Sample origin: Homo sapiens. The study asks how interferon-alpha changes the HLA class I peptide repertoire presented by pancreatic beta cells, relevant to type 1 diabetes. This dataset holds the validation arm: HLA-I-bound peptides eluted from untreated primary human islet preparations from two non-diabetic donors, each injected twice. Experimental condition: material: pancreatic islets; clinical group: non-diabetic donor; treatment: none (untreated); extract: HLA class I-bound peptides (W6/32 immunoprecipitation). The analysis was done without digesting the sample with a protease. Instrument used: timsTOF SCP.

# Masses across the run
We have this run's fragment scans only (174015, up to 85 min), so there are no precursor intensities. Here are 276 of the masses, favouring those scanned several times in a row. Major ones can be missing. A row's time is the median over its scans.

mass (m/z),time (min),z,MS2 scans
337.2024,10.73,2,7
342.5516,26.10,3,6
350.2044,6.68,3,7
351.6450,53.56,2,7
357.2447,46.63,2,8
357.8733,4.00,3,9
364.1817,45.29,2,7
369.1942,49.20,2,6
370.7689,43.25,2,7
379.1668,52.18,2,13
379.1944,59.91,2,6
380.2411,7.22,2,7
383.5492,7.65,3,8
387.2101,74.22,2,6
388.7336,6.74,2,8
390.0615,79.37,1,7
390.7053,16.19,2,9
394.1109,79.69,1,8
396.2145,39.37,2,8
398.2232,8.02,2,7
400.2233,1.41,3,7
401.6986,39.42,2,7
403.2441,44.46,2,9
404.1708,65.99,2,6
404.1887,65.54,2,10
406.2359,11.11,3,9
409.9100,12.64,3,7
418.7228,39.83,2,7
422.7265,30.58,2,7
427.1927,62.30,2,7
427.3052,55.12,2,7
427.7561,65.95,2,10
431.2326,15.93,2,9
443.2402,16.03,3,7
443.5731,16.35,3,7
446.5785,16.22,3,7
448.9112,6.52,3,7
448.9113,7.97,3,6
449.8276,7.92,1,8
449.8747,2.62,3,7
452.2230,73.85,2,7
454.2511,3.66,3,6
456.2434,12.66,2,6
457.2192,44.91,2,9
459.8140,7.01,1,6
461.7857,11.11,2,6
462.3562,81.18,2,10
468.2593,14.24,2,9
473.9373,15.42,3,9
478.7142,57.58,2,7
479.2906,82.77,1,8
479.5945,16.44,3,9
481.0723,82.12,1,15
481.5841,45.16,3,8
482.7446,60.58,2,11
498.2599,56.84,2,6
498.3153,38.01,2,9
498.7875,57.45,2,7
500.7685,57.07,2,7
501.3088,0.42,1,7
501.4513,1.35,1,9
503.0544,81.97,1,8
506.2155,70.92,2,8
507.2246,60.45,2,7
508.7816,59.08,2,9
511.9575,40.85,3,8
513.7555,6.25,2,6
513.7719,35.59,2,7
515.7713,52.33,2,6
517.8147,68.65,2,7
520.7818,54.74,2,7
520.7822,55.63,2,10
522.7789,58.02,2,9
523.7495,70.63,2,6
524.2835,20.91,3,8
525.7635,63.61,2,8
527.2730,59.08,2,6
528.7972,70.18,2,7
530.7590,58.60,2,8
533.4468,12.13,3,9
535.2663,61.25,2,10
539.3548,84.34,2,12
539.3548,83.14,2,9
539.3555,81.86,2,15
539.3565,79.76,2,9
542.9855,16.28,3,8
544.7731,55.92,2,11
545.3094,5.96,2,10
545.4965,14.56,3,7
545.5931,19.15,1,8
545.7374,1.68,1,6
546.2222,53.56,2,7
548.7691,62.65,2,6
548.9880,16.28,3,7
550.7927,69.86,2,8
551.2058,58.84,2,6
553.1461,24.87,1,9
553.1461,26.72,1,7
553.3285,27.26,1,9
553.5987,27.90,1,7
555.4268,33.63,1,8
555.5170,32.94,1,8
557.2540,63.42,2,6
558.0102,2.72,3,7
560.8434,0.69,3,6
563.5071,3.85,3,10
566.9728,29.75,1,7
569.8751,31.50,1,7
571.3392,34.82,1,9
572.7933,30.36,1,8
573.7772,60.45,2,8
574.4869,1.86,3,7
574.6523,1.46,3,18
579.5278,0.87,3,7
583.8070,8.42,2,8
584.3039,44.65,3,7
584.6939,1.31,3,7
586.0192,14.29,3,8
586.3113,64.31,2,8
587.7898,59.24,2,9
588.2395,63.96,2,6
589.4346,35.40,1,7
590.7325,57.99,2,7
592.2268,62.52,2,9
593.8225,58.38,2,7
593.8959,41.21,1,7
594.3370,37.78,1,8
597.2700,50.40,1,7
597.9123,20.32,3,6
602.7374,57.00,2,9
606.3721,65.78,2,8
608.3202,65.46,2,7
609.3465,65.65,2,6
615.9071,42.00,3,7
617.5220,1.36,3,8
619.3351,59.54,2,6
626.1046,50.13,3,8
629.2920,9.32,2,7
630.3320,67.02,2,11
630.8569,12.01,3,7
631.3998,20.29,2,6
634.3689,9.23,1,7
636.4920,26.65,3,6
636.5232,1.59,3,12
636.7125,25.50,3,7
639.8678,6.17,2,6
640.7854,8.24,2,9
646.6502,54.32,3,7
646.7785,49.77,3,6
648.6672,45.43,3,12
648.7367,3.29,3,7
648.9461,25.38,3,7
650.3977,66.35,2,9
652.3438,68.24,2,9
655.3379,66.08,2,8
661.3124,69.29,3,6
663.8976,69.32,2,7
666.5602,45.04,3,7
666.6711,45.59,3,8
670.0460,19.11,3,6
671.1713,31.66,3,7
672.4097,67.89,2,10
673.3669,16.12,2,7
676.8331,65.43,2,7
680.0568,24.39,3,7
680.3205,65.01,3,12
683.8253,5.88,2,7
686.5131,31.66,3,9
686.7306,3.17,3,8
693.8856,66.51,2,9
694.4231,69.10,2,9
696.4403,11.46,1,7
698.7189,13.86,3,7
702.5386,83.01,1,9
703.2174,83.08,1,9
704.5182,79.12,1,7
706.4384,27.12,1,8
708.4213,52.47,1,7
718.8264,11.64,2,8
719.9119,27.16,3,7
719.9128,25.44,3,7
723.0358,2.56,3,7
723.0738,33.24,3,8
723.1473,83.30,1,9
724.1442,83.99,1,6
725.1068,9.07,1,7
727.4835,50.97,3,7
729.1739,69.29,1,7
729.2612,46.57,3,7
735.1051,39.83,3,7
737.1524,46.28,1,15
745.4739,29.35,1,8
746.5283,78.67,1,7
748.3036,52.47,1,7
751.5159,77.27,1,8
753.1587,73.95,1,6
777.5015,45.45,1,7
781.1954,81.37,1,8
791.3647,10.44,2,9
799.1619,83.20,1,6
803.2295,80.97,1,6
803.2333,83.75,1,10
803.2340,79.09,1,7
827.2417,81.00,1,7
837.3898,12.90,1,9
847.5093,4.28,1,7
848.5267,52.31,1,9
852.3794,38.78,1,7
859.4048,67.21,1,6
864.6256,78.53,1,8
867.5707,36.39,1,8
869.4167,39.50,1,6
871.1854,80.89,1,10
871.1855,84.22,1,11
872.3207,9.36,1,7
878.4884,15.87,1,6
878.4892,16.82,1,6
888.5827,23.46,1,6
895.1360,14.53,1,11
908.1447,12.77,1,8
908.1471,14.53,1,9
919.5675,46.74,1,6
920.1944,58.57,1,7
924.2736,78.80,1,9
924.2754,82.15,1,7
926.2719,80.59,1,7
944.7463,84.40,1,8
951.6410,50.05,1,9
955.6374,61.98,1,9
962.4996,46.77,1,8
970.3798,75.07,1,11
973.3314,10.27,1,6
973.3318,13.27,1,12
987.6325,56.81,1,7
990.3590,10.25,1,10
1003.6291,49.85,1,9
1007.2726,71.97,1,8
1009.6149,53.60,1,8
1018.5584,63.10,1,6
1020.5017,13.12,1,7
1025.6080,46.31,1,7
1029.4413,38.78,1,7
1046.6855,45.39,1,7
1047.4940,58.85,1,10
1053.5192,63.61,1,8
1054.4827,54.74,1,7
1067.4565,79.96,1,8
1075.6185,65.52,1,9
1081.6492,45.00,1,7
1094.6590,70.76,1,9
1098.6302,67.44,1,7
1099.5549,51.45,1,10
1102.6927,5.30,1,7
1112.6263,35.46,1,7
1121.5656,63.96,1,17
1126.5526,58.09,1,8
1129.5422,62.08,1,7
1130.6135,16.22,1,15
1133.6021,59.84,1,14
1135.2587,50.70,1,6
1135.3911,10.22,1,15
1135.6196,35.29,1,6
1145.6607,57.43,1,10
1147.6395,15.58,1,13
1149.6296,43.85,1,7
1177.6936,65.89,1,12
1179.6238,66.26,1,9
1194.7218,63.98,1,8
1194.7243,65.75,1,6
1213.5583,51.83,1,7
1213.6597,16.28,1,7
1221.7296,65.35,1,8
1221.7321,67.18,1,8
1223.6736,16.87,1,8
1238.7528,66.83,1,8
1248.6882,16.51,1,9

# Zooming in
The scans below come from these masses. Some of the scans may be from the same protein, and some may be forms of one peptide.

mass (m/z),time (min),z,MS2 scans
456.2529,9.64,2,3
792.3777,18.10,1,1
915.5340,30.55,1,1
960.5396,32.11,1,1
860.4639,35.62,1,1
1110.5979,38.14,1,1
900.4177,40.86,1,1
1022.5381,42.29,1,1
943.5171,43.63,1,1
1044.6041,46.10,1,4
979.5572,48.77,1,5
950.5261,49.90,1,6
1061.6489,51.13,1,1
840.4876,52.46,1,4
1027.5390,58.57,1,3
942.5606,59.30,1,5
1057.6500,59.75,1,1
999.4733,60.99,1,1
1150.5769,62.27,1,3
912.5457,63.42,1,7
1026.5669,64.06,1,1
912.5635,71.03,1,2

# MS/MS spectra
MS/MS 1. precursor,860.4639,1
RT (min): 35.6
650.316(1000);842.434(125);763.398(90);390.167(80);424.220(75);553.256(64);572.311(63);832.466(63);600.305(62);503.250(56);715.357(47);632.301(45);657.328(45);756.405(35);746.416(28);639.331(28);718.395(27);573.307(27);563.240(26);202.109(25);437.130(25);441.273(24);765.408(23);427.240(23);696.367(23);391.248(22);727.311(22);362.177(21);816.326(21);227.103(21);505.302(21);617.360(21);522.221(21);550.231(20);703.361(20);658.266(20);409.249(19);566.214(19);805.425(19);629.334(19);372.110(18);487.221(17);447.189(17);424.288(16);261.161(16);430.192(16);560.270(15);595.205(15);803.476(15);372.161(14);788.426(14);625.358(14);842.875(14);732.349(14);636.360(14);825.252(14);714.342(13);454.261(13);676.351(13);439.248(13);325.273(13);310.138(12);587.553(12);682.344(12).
Explained peaks:
- 227.103: internal PE
- 261.161: y3
- 372.161: internal PEY-H2O
- 390.167: internal PEY
- 424.220: y4
- 447.189: internal PEYG
- 503.250: internal LPEY
- 553.256: y5
- 572.311: a5
- 573.307: a5+i
- 600.305: b5
- 629.334: a6
- 632.301: y6-H2O
- 650.316: y6
- 657.328: b6
- 714.342: b7
- 763.398: y7
- 842.434: precursor-H2O
Ranking:
1. PLPEYGGK [very high]

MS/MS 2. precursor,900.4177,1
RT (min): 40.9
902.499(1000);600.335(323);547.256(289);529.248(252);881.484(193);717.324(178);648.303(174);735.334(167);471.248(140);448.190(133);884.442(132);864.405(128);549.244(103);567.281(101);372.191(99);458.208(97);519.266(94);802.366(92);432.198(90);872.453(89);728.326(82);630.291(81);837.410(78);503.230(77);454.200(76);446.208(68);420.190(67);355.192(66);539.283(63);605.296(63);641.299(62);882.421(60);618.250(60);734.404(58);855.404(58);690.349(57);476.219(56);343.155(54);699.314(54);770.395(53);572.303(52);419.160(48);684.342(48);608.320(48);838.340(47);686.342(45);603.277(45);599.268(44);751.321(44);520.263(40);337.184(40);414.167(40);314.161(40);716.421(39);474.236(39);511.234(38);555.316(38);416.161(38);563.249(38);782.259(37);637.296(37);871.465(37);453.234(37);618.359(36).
Explained peaks:
- 420.190: a5
- 448.190: b5
- 453.234: y4
- 519.266: a6
- 520.263: a6+i
- 529.248: b6-H2O
- 547.256: b6
- 630.291: b7-H2O
- 641.299: y6
- 648.303: b7
- 717.324: b8-H2O
- 728.326: y7
- 735.334: b8
Ranking:
1. ATSGMVTSF [very high]

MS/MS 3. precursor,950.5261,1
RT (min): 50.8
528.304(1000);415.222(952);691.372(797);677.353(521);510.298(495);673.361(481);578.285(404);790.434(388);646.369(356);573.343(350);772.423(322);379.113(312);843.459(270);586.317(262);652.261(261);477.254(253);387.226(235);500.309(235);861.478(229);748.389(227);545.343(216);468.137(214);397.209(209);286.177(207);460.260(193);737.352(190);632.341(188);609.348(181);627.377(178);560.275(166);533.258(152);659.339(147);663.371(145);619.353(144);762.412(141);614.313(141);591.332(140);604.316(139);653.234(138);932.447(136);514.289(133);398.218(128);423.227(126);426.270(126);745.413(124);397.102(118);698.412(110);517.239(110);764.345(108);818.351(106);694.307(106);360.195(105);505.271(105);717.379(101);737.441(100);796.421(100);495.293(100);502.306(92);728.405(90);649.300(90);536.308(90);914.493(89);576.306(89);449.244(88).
Explained peaks:
- 286.177: b3
- 387.226: a4
- 397.209: b4-H2O
- 415.222: b4
- 423.227: y4
- 500.309: a5
- 505.271: internal EIYV
- 510.298: b5-H2O
- 528.304: b5
- 536.308: y5
- 663.371: a6
- 673.361: b6-H2O
- 691.372: b6
- 772.423: b7-H2O
- 790.434: b7
- 843.459: b8-H2O
- 861.478: b8
Ranking:
1. TLAEIYVAA [very high]

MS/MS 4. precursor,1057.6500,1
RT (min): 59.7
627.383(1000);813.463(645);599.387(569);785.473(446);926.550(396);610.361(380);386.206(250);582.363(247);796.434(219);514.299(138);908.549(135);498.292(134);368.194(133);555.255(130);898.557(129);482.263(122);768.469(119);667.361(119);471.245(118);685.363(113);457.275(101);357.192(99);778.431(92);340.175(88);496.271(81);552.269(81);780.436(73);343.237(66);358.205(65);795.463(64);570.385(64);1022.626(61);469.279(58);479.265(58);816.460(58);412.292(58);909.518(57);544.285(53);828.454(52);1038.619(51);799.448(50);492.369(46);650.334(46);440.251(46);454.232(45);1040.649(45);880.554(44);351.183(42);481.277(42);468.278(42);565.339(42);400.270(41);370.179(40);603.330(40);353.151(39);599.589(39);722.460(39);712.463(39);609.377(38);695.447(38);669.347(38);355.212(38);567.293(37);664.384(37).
Explained peaks:
- 343.237: b3
- 357.192: internal GIW
- 386.206: internal LTNG
- 440.251: b4-NH3
- 457.275: b4
- 514.299: b5
- 599.387: a6
- 609.377: b6-H2O
- 610.361: b6-NH3
- 627.383: b6
- 785.473: a7
- 795.463: b7-H2O
- 796.434: b7-NH3
- 799.448: y7-NH3
- 813.463: b7
- 816.460: y7
- 898.557: a8
- 908.549: b8-H2O
- 909.518: b8-NH3
- 926.550: b8
Ranking:
1. KLTNGIWIL [very high]

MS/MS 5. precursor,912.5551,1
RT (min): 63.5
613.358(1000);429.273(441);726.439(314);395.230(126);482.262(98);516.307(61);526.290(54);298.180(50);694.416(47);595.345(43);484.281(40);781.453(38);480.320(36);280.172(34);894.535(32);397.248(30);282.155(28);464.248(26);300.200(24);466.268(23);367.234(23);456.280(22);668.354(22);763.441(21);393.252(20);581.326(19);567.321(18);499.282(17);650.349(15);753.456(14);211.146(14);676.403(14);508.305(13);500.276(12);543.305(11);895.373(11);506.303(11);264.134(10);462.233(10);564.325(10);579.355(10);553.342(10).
Explained peaks:
- 211.146: internal LP
- 280.172: internal LPS-H2O
- 298.180: internal LPS
- 300.200: b3
- 395.230: internal LPSP
- 397.248: b4
- 429.273: y4
- 456.280: a5
- 466.268: b5-H2O
- 482.262: internal PSPLS
- 484.281: b5
- 516.307: y5
- 553.342: a6
- 581.326: b6
- 595.345: y6-H2O
- 613.358: y6
- 676.403: b7-H2O
- 694.416: b7
- 726.439: y7
- 753.456: a8
- 763.441: b8-H2O
- 781.453: b8
- 894.535: precursor-H2O
Ranking:
1. SVLPSPLSI [very high]

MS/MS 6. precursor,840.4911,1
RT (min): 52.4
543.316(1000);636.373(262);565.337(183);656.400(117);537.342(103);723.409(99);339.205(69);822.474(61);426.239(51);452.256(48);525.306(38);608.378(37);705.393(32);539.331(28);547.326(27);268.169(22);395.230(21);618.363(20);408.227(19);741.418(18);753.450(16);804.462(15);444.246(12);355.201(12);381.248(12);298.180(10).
Explained peaks:
- 268.169: internal LPG
- 298.180: b3
- 339.205: internal PGLA
- 381.248: internal LPGL
- 395.230: b4
- 426.239: internal PGLAS
- 452.256: b5
- 525.306: y6-H2O
- 537.342: a6
- 543.316: y6
- 547.326: b6-H2O
- 565.337: b6
- 608.378: a7
- 618.363: b7-H2O
- 636.373: b7
- 656.400: y7
- 705.393: b8-H2O
- 723.409: b8
- 753.450: y8
- 822.474: precursor-H2O
Ranking:
1. SPLPGLASV [very high]

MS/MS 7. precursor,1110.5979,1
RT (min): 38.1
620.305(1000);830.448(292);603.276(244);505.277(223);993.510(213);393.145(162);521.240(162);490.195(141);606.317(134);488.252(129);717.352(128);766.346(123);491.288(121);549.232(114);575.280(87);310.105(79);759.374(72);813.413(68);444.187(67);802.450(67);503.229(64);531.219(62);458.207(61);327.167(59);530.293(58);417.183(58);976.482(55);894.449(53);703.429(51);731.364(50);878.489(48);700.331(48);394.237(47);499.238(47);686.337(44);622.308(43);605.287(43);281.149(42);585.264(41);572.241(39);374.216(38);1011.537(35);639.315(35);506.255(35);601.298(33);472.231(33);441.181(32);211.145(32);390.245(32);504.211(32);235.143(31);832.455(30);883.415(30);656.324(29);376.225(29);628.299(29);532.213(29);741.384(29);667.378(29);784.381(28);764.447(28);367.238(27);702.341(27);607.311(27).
Explained peaks:
- 211.145: internal PI
- 281.149: y2
- 376.225: y3-H2O
- 393.145: internal YND
- 394.237: y3
- 488.252: b4-NH3
- 490.195: internal YNDP
- 491.288: y4
- 505.277: b4
- 521.240: internal KYND
- 603.276: b5-NH3
- 606.317: y5
- 607.311: y5+i
- 620.305: b5
- 700.331: b6-NH3
- 702.341: y6-H2O
- 717.352: b6
- 802.450: a7
- 813.413: b7-NH3
- 830.448: b7
- 883.415: y7
- 976.482: b8-NH3
- 993.510: b8
- 1011.537: y8
Ranking:
1. VKYNDPIYV [very high]

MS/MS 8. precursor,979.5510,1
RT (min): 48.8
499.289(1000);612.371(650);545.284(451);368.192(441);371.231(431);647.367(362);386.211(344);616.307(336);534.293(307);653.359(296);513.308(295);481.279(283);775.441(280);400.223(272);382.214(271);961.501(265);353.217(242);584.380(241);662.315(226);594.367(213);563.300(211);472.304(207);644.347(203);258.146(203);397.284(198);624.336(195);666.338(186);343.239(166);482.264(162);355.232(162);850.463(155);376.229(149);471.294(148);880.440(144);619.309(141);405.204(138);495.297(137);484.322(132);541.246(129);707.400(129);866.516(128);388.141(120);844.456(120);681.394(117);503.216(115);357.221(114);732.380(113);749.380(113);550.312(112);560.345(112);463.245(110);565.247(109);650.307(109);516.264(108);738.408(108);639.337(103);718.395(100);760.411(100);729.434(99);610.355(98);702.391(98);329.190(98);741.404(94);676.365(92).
Explained peaks:
- 258.146: internal SAV
- 329.190: b3
- 368.192: y3
- 371.231: internal SAVL
- 376.229: internal VLY
- 382.214: b4-H2O
- 386.211: internal QSAV
- 400.223: b4
- 463.245: y4-H2O
- 471.294: a5
- 481.279: y4
- 482.264: b5-NH3
- 499.289: b5
- 584.380: a6
- 594.367: b6-H2O
- 612.371: b6
- 738.408: y7
- 775.441: b7
- 844.456: b8-H2O
- 961.501: precursor-H2O
Ranking:
1. IQSAVLYSV [high]

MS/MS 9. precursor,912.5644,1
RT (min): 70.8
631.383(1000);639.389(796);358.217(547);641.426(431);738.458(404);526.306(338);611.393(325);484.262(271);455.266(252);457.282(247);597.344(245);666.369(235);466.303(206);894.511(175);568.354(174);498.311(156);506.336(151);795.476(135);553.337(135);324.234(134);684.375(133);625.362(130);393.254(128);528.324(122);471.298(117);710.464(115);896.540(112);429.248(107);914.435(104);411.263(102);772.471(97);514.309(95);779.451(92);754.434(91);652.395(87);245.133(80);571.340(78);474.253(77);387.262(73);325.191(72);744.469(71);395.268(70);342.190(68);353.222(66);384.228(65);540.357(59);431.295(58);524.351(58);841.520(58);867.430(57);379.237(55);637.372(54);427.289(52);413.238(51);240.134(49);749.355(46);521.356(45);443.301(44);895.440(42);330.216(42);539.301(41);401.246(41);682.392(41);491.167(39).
Explained peaks:
- 358.217: internal LPF
- 379.237: b4
- 387.262: y4
- 455.266: internal PLPF
- 457.282: internal PFIV
- 471.298: internal LPFI
- 498.311: a5
- 514.309: internal PFIVG
- 526.306: b5
- 568.354: internal PLPFI
- 611.393: a6
- 631.383: y6
- 639.389: b6
- 710.464: a7
- 738.458: b7
- 744.469: y7
- 795.476: b8
- 841.520: y8
Ranking:
1. APLPFIVGV [very high]

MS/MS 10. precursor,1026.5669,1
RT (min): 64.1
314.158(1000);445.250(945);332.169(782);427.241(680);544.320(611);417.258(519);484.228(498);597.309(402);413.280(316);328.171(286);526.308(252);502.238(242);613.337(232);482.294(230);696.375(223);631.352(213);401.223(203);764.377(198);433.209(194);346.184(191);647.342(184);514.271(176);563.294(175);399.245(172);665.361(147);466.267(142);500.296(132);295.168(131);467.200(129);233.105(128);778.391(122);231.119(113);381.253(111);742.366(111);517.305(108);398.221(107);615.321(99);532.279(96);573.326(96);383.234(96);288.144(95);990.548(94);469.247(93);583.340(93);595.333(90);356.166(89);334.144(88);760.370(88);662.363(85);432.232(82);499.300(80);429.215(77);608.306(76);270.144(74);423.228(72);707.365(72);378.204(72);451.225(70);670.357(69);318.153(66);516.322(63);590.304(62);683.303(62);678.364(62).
Explained peaks:
- 231.119: b2
- 295.168: y2
- 328.171: internal MTL-H2O
- 332.169: b3
- 346.184: internal MTL
- 378.204: y3-H2O
- 417.258: a4
- 427.241: b4-H2O
- 445.250: b4
- 451.225: internal VSTY
- 516.322: a5
- 526.308: b5-H2O
- 544.320: b5
- 613.337: b6-H2O
- 631.352: b6
Ranking:
1. VMTLVSTYL [very high]

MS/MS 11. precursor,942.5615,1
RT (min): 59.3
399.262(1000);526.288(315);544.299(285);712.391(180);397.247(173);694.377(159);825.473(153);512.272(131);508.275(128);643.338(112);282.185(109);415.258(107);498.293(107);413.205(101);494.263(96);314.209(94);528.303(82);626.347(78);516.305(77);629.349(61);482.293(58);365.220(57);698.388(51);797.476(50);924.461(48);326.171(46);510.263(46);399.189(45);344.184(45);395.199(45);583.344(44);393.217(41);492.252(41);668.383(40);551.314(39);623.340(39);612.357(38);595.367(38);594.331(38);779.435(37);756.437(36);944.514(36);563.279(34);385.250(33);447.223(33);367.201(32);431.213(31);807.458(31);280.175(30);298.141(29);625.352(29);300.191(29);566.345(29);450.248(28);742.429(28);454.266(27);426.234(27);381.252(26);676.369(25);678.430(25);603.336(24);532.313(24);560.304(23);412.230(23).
Explained peaks:
- 282.185: internal PAL
- 298.141: internal EPA
- 314.209: b3
- 326.171: internal LTE-H2O
- 344.184: internal LTE
- 381.252: y4-H2O
- 397.247: b4-H2O
- 399.189: internal TEPA
- 399.262: y4
- 415.258: b4
- 516.305: a5
- 526.288: b5-H2O
- 528.303: y5
- 544.299: b5
- 623.340: b6-H2O
- 629.349: y6
- 694.377: b7-H2O
- 712.391: b7
- 742.429: y7
- 797.476: a8
- 807.458: b8-H2O
- 825.473: b8
Ranking:
1. SLLTEPALV [very high]

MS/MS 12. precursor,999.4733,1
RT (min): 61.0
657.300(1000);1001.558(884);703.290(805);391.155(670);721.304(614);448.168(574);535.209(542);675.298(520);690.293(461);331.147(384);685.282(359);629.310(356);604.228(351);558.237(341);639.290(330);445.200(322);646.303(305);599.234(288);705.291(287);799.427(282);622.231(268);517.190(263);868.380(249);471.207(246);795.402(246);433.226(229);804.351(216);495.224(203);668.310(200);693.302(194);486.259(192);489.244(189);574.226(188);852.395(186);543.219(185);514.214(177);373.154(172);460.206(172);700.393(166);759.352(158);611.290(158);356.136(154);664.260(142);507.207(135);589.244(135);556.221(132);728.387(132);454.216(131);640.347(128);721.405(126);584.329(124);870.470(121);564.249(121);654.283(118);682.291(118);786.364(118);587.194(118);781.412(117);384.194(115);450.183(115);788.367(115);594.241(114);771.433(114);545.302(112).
Explained peaks:
- 331.147: internal WGS
- 391.155: b3
- 448.168: b4
- 471.207: b5-CH4SO
- 507.207: a5
- 517.190: b5-H2O
- 535.209: b5
- 558.237: b6-CH4SO
- 594.241: a6
- 604.228: b6-H2O
- 622.231: b6
- 657.300: b7-CH4SO
- 693.302: a7
- 703.290: b7-H2O
- 721.304: b7
- 795.402: y7
- 868.380: b8
Ranking:
1. GM[Oxidation]WGSSVFL [very high]

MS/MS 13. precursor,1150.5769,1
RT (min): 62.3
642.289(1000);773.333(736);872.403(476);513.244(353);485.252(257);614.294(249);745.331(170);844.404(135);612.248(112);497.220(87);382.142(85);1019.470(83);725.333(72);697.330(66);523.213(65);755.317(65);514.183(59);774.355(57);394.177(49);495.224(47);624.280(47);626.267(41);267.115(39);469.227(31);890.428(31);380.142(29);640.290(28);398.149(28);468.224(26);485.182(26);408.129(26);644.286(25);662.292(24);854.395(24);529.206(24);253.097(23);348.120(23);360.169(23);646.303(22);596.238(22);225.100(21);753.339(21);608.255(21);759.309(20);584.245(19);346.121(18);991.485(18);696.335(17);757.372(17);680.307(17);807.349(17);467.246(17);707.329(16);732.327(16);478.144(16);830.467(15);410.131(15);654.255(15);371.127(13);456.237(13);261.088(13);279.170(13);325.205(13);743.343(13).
Explained peaks:
- 225.100: internal DH-CO
- 253.097: internal DH
- 261.088: internal EM
- 267.115: internal HE
- 279.170: y2
- 380.142: internal HEM-H2O
- 382.142: internal DHE
- 398.149: internal HEM
- 485.252: a4
- 495.224: internal LDHE
- 497.220: internal HEMV
- 513.244: b4
- 614.294: a5
- 624.280: b5-H2O
- 642.289: b5
- 745.331: a6
- 755.317: b6-H2O
- 757.372: y6-H2O
- 773.333: b6
- 844.404: a7
- 854.395: b7-H2O
- 872.403: b7
- 890.428: y7
- 991.485: a8
- 1019.470: b8
Ranking:
1. FLDHEMVFL [very high]

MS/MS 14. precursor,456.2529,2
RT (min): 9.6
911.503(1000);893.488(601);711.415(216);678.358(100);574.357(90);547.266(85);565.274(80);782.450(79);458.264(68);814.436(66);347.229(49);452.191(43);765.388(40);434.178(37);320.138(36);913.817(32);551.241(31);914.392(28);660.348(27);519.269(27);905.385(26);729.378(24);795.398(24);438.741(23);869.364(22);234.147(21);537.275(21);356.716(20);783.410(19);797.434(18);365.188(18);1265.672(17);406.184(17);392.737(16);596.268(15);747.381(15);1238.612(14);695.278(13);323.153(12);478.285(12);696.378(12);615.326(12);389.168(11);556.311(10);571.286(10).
Explained peaks:
- 234.147: y2
- 320.138: b3-H2O
- 347.229: y3
- 365.188: internal HNI
- 434.178: b4-H2O
- 452.191: b4
- 478.285: internal HNIL
- 537.275: a5
- 547.266: b5-H2O
- 565.274: b5
- 574.357: y5
- 660.348: b6-H2O
- 678.358: b6
- 711.415: y6
- 747.381: b7-H2O
- 765.388: b7
- 782.450: y7
- 911.503: precursor
Ranking:
1. EAHNILSK [very high]

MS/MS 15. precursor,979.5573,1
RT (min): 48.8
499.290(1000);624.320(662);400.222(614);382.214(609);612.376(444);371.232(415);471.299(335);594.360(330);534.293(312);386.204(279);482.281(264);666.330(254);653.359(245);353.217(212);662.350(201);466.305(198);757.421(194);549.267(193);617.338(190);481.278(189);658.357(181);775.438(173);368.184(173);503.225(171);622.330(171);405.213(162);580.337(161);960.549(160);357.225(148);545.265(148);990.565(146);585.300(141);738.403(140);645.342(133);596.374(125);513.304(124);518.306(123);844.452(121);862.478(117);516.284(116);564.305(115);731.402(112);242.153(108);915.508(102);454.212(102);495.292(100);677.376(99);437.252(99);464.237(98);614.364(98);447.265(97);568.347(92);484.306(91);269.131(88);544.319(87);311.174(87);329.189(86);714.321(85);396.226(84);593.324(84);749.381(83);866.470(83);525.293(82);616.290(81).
Same precursor as scan 8 and at about the same time. Shared peaks include scan 8's b3, b4, b5, b6, b7, y3, y4 and y7.
Explained peaks:
- 242.153: b2
- 329.189: b3
- 368.184: y3
- 371.232: internal SAVL
- 382.214: b4-H2O
- 386.204: internal QSAV
- 400.222: b4
- 447.265: internal AVLY
- 471.299: a5
- 481.278: y4
- 499.290: b5
- 580.337: y5
- 594.360: b6-H2O
- 612.376: b6
- 738.403: y7
- 757.421: b7-H2O
- 775.438: b7
- 844.452: b8-H2O
- 862.478: b8
- 866.470: y8
Ranking:
1. IQSAVLYSV [very high]

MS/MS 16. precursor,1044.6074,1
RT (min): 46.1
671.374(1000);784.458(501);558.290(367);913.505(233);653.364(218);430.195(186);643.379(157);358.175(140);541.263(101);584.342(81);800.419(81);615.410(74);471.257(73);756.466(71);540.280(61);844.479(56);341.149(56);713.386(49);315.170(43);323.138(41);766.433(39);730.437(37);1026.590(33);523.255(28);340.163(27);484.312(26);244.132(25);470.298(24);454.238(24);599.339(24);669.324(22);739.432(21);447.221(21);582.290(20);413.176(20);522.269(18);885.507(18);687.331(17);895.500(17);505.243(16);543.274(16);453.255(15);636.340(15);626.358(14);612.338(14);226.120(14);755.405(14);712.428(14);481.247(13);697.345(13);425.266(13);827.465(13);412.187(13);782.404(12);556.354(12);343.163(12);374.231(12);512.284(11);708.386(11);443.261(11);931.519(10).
Explained peaks:
- 244.132: internal DK
- 315.170: b3
- 343.163: internal IND
- 358.175: internal NDK
- 374.231: y3
- 412.187: b4-H2O
- 430.195: b4
- 470.298: internal DKII
- 471.257: internal INDK
- 484.312: internal KIIE
- 540.280: b5-H2O
- 541.263: b5-NH3
- 558.290: b5
- 615.410: y5
- 643.379: a6
- 653.364: b6-H2O
- 671.374: b6
- 712.428: y6-H2O
- 730.437: y6
- 756.466: a7
- 784.458: b7
- 844.479: y7
- 885.507: a8
- 895.500: b8-H2O
- 913.505: b8
- 1026.590: precursor-H2O
Ranking:
1. SINDKIIEL [very high]

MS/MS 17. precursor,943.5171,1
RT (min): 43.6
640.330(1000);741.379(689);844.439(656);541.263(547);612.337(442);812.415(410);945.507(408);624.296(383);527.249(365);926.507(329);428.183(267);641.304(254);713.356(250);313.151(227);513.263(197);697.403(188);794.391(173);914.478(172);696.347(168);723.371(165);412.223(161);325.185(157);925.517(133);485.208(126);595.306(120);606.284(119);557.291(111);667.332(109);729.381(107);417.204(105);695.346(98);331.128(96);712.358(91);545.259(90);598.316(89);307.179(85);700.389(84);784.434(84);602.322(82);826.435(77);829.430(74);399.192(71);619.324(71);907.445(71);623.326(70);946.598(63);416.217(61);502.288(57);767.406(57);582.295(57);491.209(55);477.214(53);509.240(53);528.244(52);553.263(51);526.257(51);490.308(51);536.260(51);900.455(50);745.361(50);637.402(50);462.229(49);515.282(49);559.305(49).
Explained peaks:
- 313.151: internal PQS
- 325.185: b3
- 331.128: internal QSD
- 412.223: b4
- 417.204: internal SDLT
- 428.183: internal PQSD
- 509.240: b5-H2O
- 527.249: b5
- 528.244: b5+i
- 541.263: internal PQSDL
- 612.337: a6
- 619.324: y6
- 640.330: b6
- 723.371: b7-H2O
- 729.381: y7-H2O
- 741.379: b7
- 794.391: b8-H2O
- 812.415: b8
- 826.435: y8-H2O
- 844.439: y8
- 925.517: precursor-H2O
- 926.507: precursor-NH3
Ranking:
1. VPQSDLTAL [very high]

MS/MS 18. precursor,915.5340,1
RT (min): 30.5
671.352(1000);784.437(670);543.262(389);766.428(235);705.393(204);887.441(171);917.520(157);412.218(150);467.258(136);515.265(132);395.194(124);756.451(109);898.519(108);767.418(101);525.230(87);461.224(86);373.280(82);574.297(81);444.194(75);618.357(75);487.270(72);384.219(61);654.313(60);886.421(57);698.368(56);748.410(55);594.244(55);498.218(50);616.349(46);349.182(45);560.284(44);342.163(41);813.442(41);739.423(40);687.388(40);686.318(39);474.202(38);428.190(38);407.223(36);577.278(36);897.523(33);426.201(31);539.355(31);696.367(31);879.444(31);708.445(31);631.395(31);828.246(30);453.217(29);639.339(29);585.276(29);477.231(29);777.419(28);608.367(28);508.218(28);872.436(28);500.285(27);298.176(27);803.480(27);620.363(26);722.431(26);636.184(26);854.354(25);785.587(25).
Explained peaks:
- 298.176: b3
- 373.280: y3
- 384.219: a4
- 395.194: b4-NH3
- 412.218: b4
- 461.224: internal SNMK
- 487.270: internal NMKI
- 515.265: a5
- 543.262: b5
- 618.357: y5
- 671.352: b6
- 687.388: y6-H2O
- 705.393: y6
- 756.451: a7
- 766.428: b7-H2O
- 767.418: b7-NH3
- 784.437: b7
- 897.523: precursor-H2O
Ranking:
1. PLSNMKIL [very high]

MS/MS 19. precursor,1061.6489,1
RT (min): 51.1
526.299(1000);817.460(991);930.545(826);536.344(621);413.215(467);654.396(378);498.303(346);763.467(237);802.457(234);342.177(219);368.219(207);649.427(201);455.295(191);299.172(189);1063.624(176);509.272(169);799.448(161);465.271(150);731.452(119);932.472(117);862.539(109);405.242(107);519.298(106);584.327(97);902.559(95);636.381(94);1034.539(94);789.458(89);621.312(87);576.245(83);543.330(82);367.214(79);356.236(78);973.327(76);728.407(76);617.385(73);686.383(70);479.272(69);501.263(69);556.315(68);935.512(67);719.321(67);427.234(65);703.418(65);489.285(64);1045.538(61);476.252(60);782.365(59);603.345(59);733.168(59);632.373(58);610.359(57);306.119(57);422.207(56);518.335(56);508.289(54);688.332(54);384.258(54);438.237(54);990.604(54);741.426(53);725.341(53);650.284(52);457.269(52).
Explained peaks:
- 299.172: b3
- 342.177: internal QVN
- 356.236: internal NLK
- 413.215: b4
- 455.295: internal VNLK
- 498.303: a5
- 508.289: b5-H2O
- 509.272: b5-NH3
- 518.335: y4-H2O
- 519.298: internal NLKY
- 526.299: b5
- 536.344: y4
- 636.381: b6-H2O
- 649.427: y5
- 654.396: b6
- 763.467: y6
- 789.458: a7
- 799.448: b7-H2O
- 817.460: b7
- 862.539: y7
- 902.559: a8
- 930.545: b8
- 990.604: y8
Ranking:
1. AQVNLKYLL [very high]

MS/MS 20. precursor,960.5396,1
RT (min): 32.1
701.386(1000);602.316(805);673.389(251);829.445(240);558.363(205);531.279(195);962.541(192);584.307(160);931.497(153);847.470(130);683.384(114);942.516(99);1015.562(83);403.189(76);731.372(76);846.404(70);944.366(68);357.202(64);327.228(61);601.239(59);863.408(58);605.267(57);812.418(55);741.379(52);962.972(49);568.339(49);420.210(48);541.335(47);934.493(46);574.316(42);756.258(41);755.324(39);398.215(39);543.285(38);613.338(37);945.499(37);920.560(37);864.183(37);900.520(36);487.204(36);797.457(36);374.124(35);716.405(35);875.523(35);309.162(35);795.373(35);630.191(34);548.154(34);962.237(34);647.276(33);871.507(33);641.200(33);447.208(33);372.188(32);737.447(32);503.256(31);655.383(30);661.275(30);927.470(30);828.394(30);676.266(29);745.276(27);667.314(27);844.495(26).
Explained peaks:
- 531.279: b5
- 541.335: y5-NH3
- 558.363: y5
- 574.316: a6
- 584.307: b6-H2O
- 602.316: b6
- 655.383: y6-H2O
- 673.389: y6
- 701.386: b7
- 812.418: b8-NH3
- 829.445: b8
Ranking:
1. SSIDKAVQL [very high]

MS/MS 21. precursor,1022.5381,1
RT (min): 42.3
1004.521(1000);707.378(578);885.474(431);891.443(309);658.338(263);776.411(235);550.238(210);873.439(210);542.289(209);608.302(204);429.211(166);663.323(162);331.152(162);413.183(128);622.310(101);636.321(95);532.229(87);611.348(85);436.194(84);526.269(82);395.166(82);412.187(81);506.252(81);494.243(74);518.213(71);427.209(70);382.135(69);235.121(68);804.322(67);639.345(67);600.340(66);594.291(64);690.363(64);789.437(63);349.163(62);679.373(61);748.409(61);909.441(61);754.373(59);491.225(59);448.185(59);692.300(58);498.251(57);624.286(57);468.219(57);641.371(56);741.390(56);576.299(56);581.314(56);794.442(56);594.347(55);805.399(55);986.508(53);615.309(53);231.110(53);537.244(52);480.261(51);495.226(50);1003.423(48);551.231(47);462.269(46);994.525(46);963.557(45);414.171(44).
Explained peaks:
- 235.121: b2
- 349.163: b3
- 413.183: internal PNSN
- 429.211: internal NSNL
- 436.194: b4
- 526.269: internal PNSNL
- 532.229: b5-H2O
- 550.238: b5
- 639.345: internal PNSNLL
- 663.323: b6
- 748.409: a7
- 776.411: b7
- 873.439: b8-H2O
- 885.474: y8
- 891.443: b8
- 1004.521: precursor-H2O
Ranking:
1. HPNSNLLDL [very high]

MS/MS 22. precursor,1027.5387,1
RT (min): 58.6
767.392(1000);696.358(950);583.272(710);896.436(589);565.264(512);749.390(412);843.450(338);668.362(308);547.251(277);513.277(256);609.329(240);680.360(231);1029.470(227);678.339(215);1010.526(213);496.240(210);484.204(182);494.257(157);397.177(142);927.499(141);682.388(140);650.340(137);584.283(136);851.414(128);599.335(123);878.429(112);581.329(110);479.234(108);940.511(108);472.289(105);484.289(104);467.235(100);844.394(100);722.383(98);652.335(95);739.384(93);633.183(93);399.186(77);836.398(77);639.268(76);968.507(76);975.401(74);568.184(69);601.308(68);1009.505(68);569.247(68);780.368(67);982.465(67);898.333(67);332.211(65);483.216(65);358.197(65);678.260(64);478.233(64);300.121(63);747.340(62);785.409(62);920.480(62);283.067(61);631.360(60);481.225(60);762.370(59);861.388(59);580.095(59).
Explained peaks:
- 300.121: internal PDS
- 397.177: b4
- 399.186: internal PDSV
- 484.204: b5
- 496.240: internal PPDSV
- 565.264: b6-H2O
- 583.272: b6
- 584.283: b6+i
- 609.329: internal PPDSVL
- 631.360: y6
- 668.362: a7
- 678.339: b7-H2O
- 696.358: b7
- 749.390: b8-H2O
- 767.392: b8
- 843.450: y8
- 878.429: b9-H2O
- 896.436: b9
- 940.511: y9
Ranking:
1. SPPDSVLAEL [very high]

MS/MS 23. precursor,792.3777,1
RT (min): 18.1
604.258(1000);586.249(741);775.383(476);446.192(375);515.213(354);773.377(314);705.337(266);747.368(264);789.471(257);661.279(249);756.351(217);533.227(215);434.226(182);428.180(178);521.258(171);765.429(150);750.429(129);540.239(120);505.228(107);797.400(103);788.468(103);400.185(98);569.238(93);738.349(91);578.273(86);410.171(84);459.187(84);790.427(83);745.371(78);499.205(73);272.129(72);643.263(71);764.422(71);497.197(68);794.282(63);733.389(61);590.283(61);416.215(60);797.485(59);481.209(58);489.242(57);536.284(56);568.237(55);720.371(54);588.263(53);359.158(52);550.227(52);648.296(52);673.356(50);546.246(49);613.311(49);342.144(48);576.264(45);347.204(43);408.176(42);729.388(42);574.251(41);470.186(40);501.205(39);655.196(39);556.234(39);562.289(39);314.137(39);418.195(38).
Explained peaks:
- 272.129: b3
- 347.204: y4
- 359.158: b4
- 416.215: y5-H2O
- 418.195: a5
- 428.180: b5-H2O
- 434.226: y5
- 446.192: b5
- 505.228: a6
- 515.213: b6-H2O
- 521.258: y6
- 533.227: b6
- 576.264: a7
- 586.249: b7-H2O
- 590.283: y7-H2O
- 604.258: b7
- 643.263: b8-H2O
- 661.279: b8
- 705.337: y8
Ranking:
1. SPSSSSAGL [very high]

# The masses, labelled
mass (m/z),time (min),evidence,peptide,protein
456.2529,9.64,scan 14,EAHNILSK,SSU72
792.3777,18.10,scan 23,SPSSSSAGL,FOSL2
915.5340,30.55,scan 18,PLSNMKIL,PARP1
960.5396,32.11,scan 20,SSIDKAVQL,SREBF1
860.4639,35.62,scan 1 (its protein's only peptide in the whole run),PLPEYGGK,ATP5PB (rests on one peptide)
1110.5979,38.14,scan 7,VKYNDPIYV,AP2B1 (or a close relative)
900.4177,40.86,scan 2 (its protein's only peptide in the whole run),ATSGMVTSF,RBM33 (rests on one peptide)
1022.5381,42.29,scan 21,HPNSNLLDL,AP2B1
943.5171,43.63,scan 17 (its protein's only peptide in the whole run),VPQSDLTAL,FAM13A (rests on one peptide)
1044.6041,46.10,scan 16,SINDKIIEL,SREBF1 (or a close relative)
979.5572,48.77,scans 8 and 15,IQSAVLYSV,SSR3
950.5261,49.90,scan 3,TLAEIYVAA,SREBF1
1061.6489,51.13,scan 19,AQVNLKYLL,PARP1
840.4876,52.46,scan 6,SPLPGLASV,FOSL2
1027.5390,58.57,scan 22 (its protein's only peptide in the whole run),SPPDSVLAEL,RUSC2 (rests on one peptide)
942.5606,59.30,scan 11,SLLTEPALV,TBC1D9
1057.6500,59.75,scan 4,KLTNGIWIL,AP2B1
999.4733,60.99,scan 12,GM[Oxidation]WGSSVFL,DENND4C
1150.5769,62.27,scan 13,FLDHEMVFL,MED18
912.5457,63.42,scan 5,SVLPSPLSI,TBC1D9 (or a close relative)
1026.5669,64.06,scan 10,VMTLVSTYL,SSR3
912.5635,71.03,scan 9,APLPFIVGV,DENND4C

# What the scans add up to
- Scans 3, 16 and 20: 3 peptides of Sterol regulatory element-binding protein 1 (SREBF1, P36956). These scans cover residues 338-346, 714-722 and 963-971 of its 1147 residues. 1 of the peptides could also come from a close relative.
- Scans 4, 7 and 21: 3 peptides of AP-2 complex subunit beta (AP2B1, P63010). These scans cover residues 191-199, 326-334 and 892-900 of its 937 residues. 1 of the peptides could also come from a close relative.
- Scans 5 and 11: 2 peptides of TBC1 domain family member 9 (TBC1D9, Q6ZT07). These scans cover residues 364-372 and 1219-1227 of its 1266 residues. 1 of the peptides could also come from a close relative.
- Scans 6 and 23: 2 peptides of Fos-related antigen 2 (FOSL2, P15408). These scans cover residues 83-91 and 230-238 of its 326 residues.
- Scans 8, 10 and 15: 2 peptides of Translocon-associated protein subunit gamma (SSR3, Q9UNL2). These scans cover residues 56-72 of its 185 residues.
- Scans 9 and 12: 2 peptides of DENN domain-containing protein 4C (DENND4C, Q5VZ89). These scans cover residues 185-193 and 462-470 of its 1909 residues.
- Scans 18 and 19: 2 peptides of Poly [ADP-ribose] polymerase 1 (PARP1, P09874). These scans cover residues 389-396 and 995-1003 of its 1014 residues.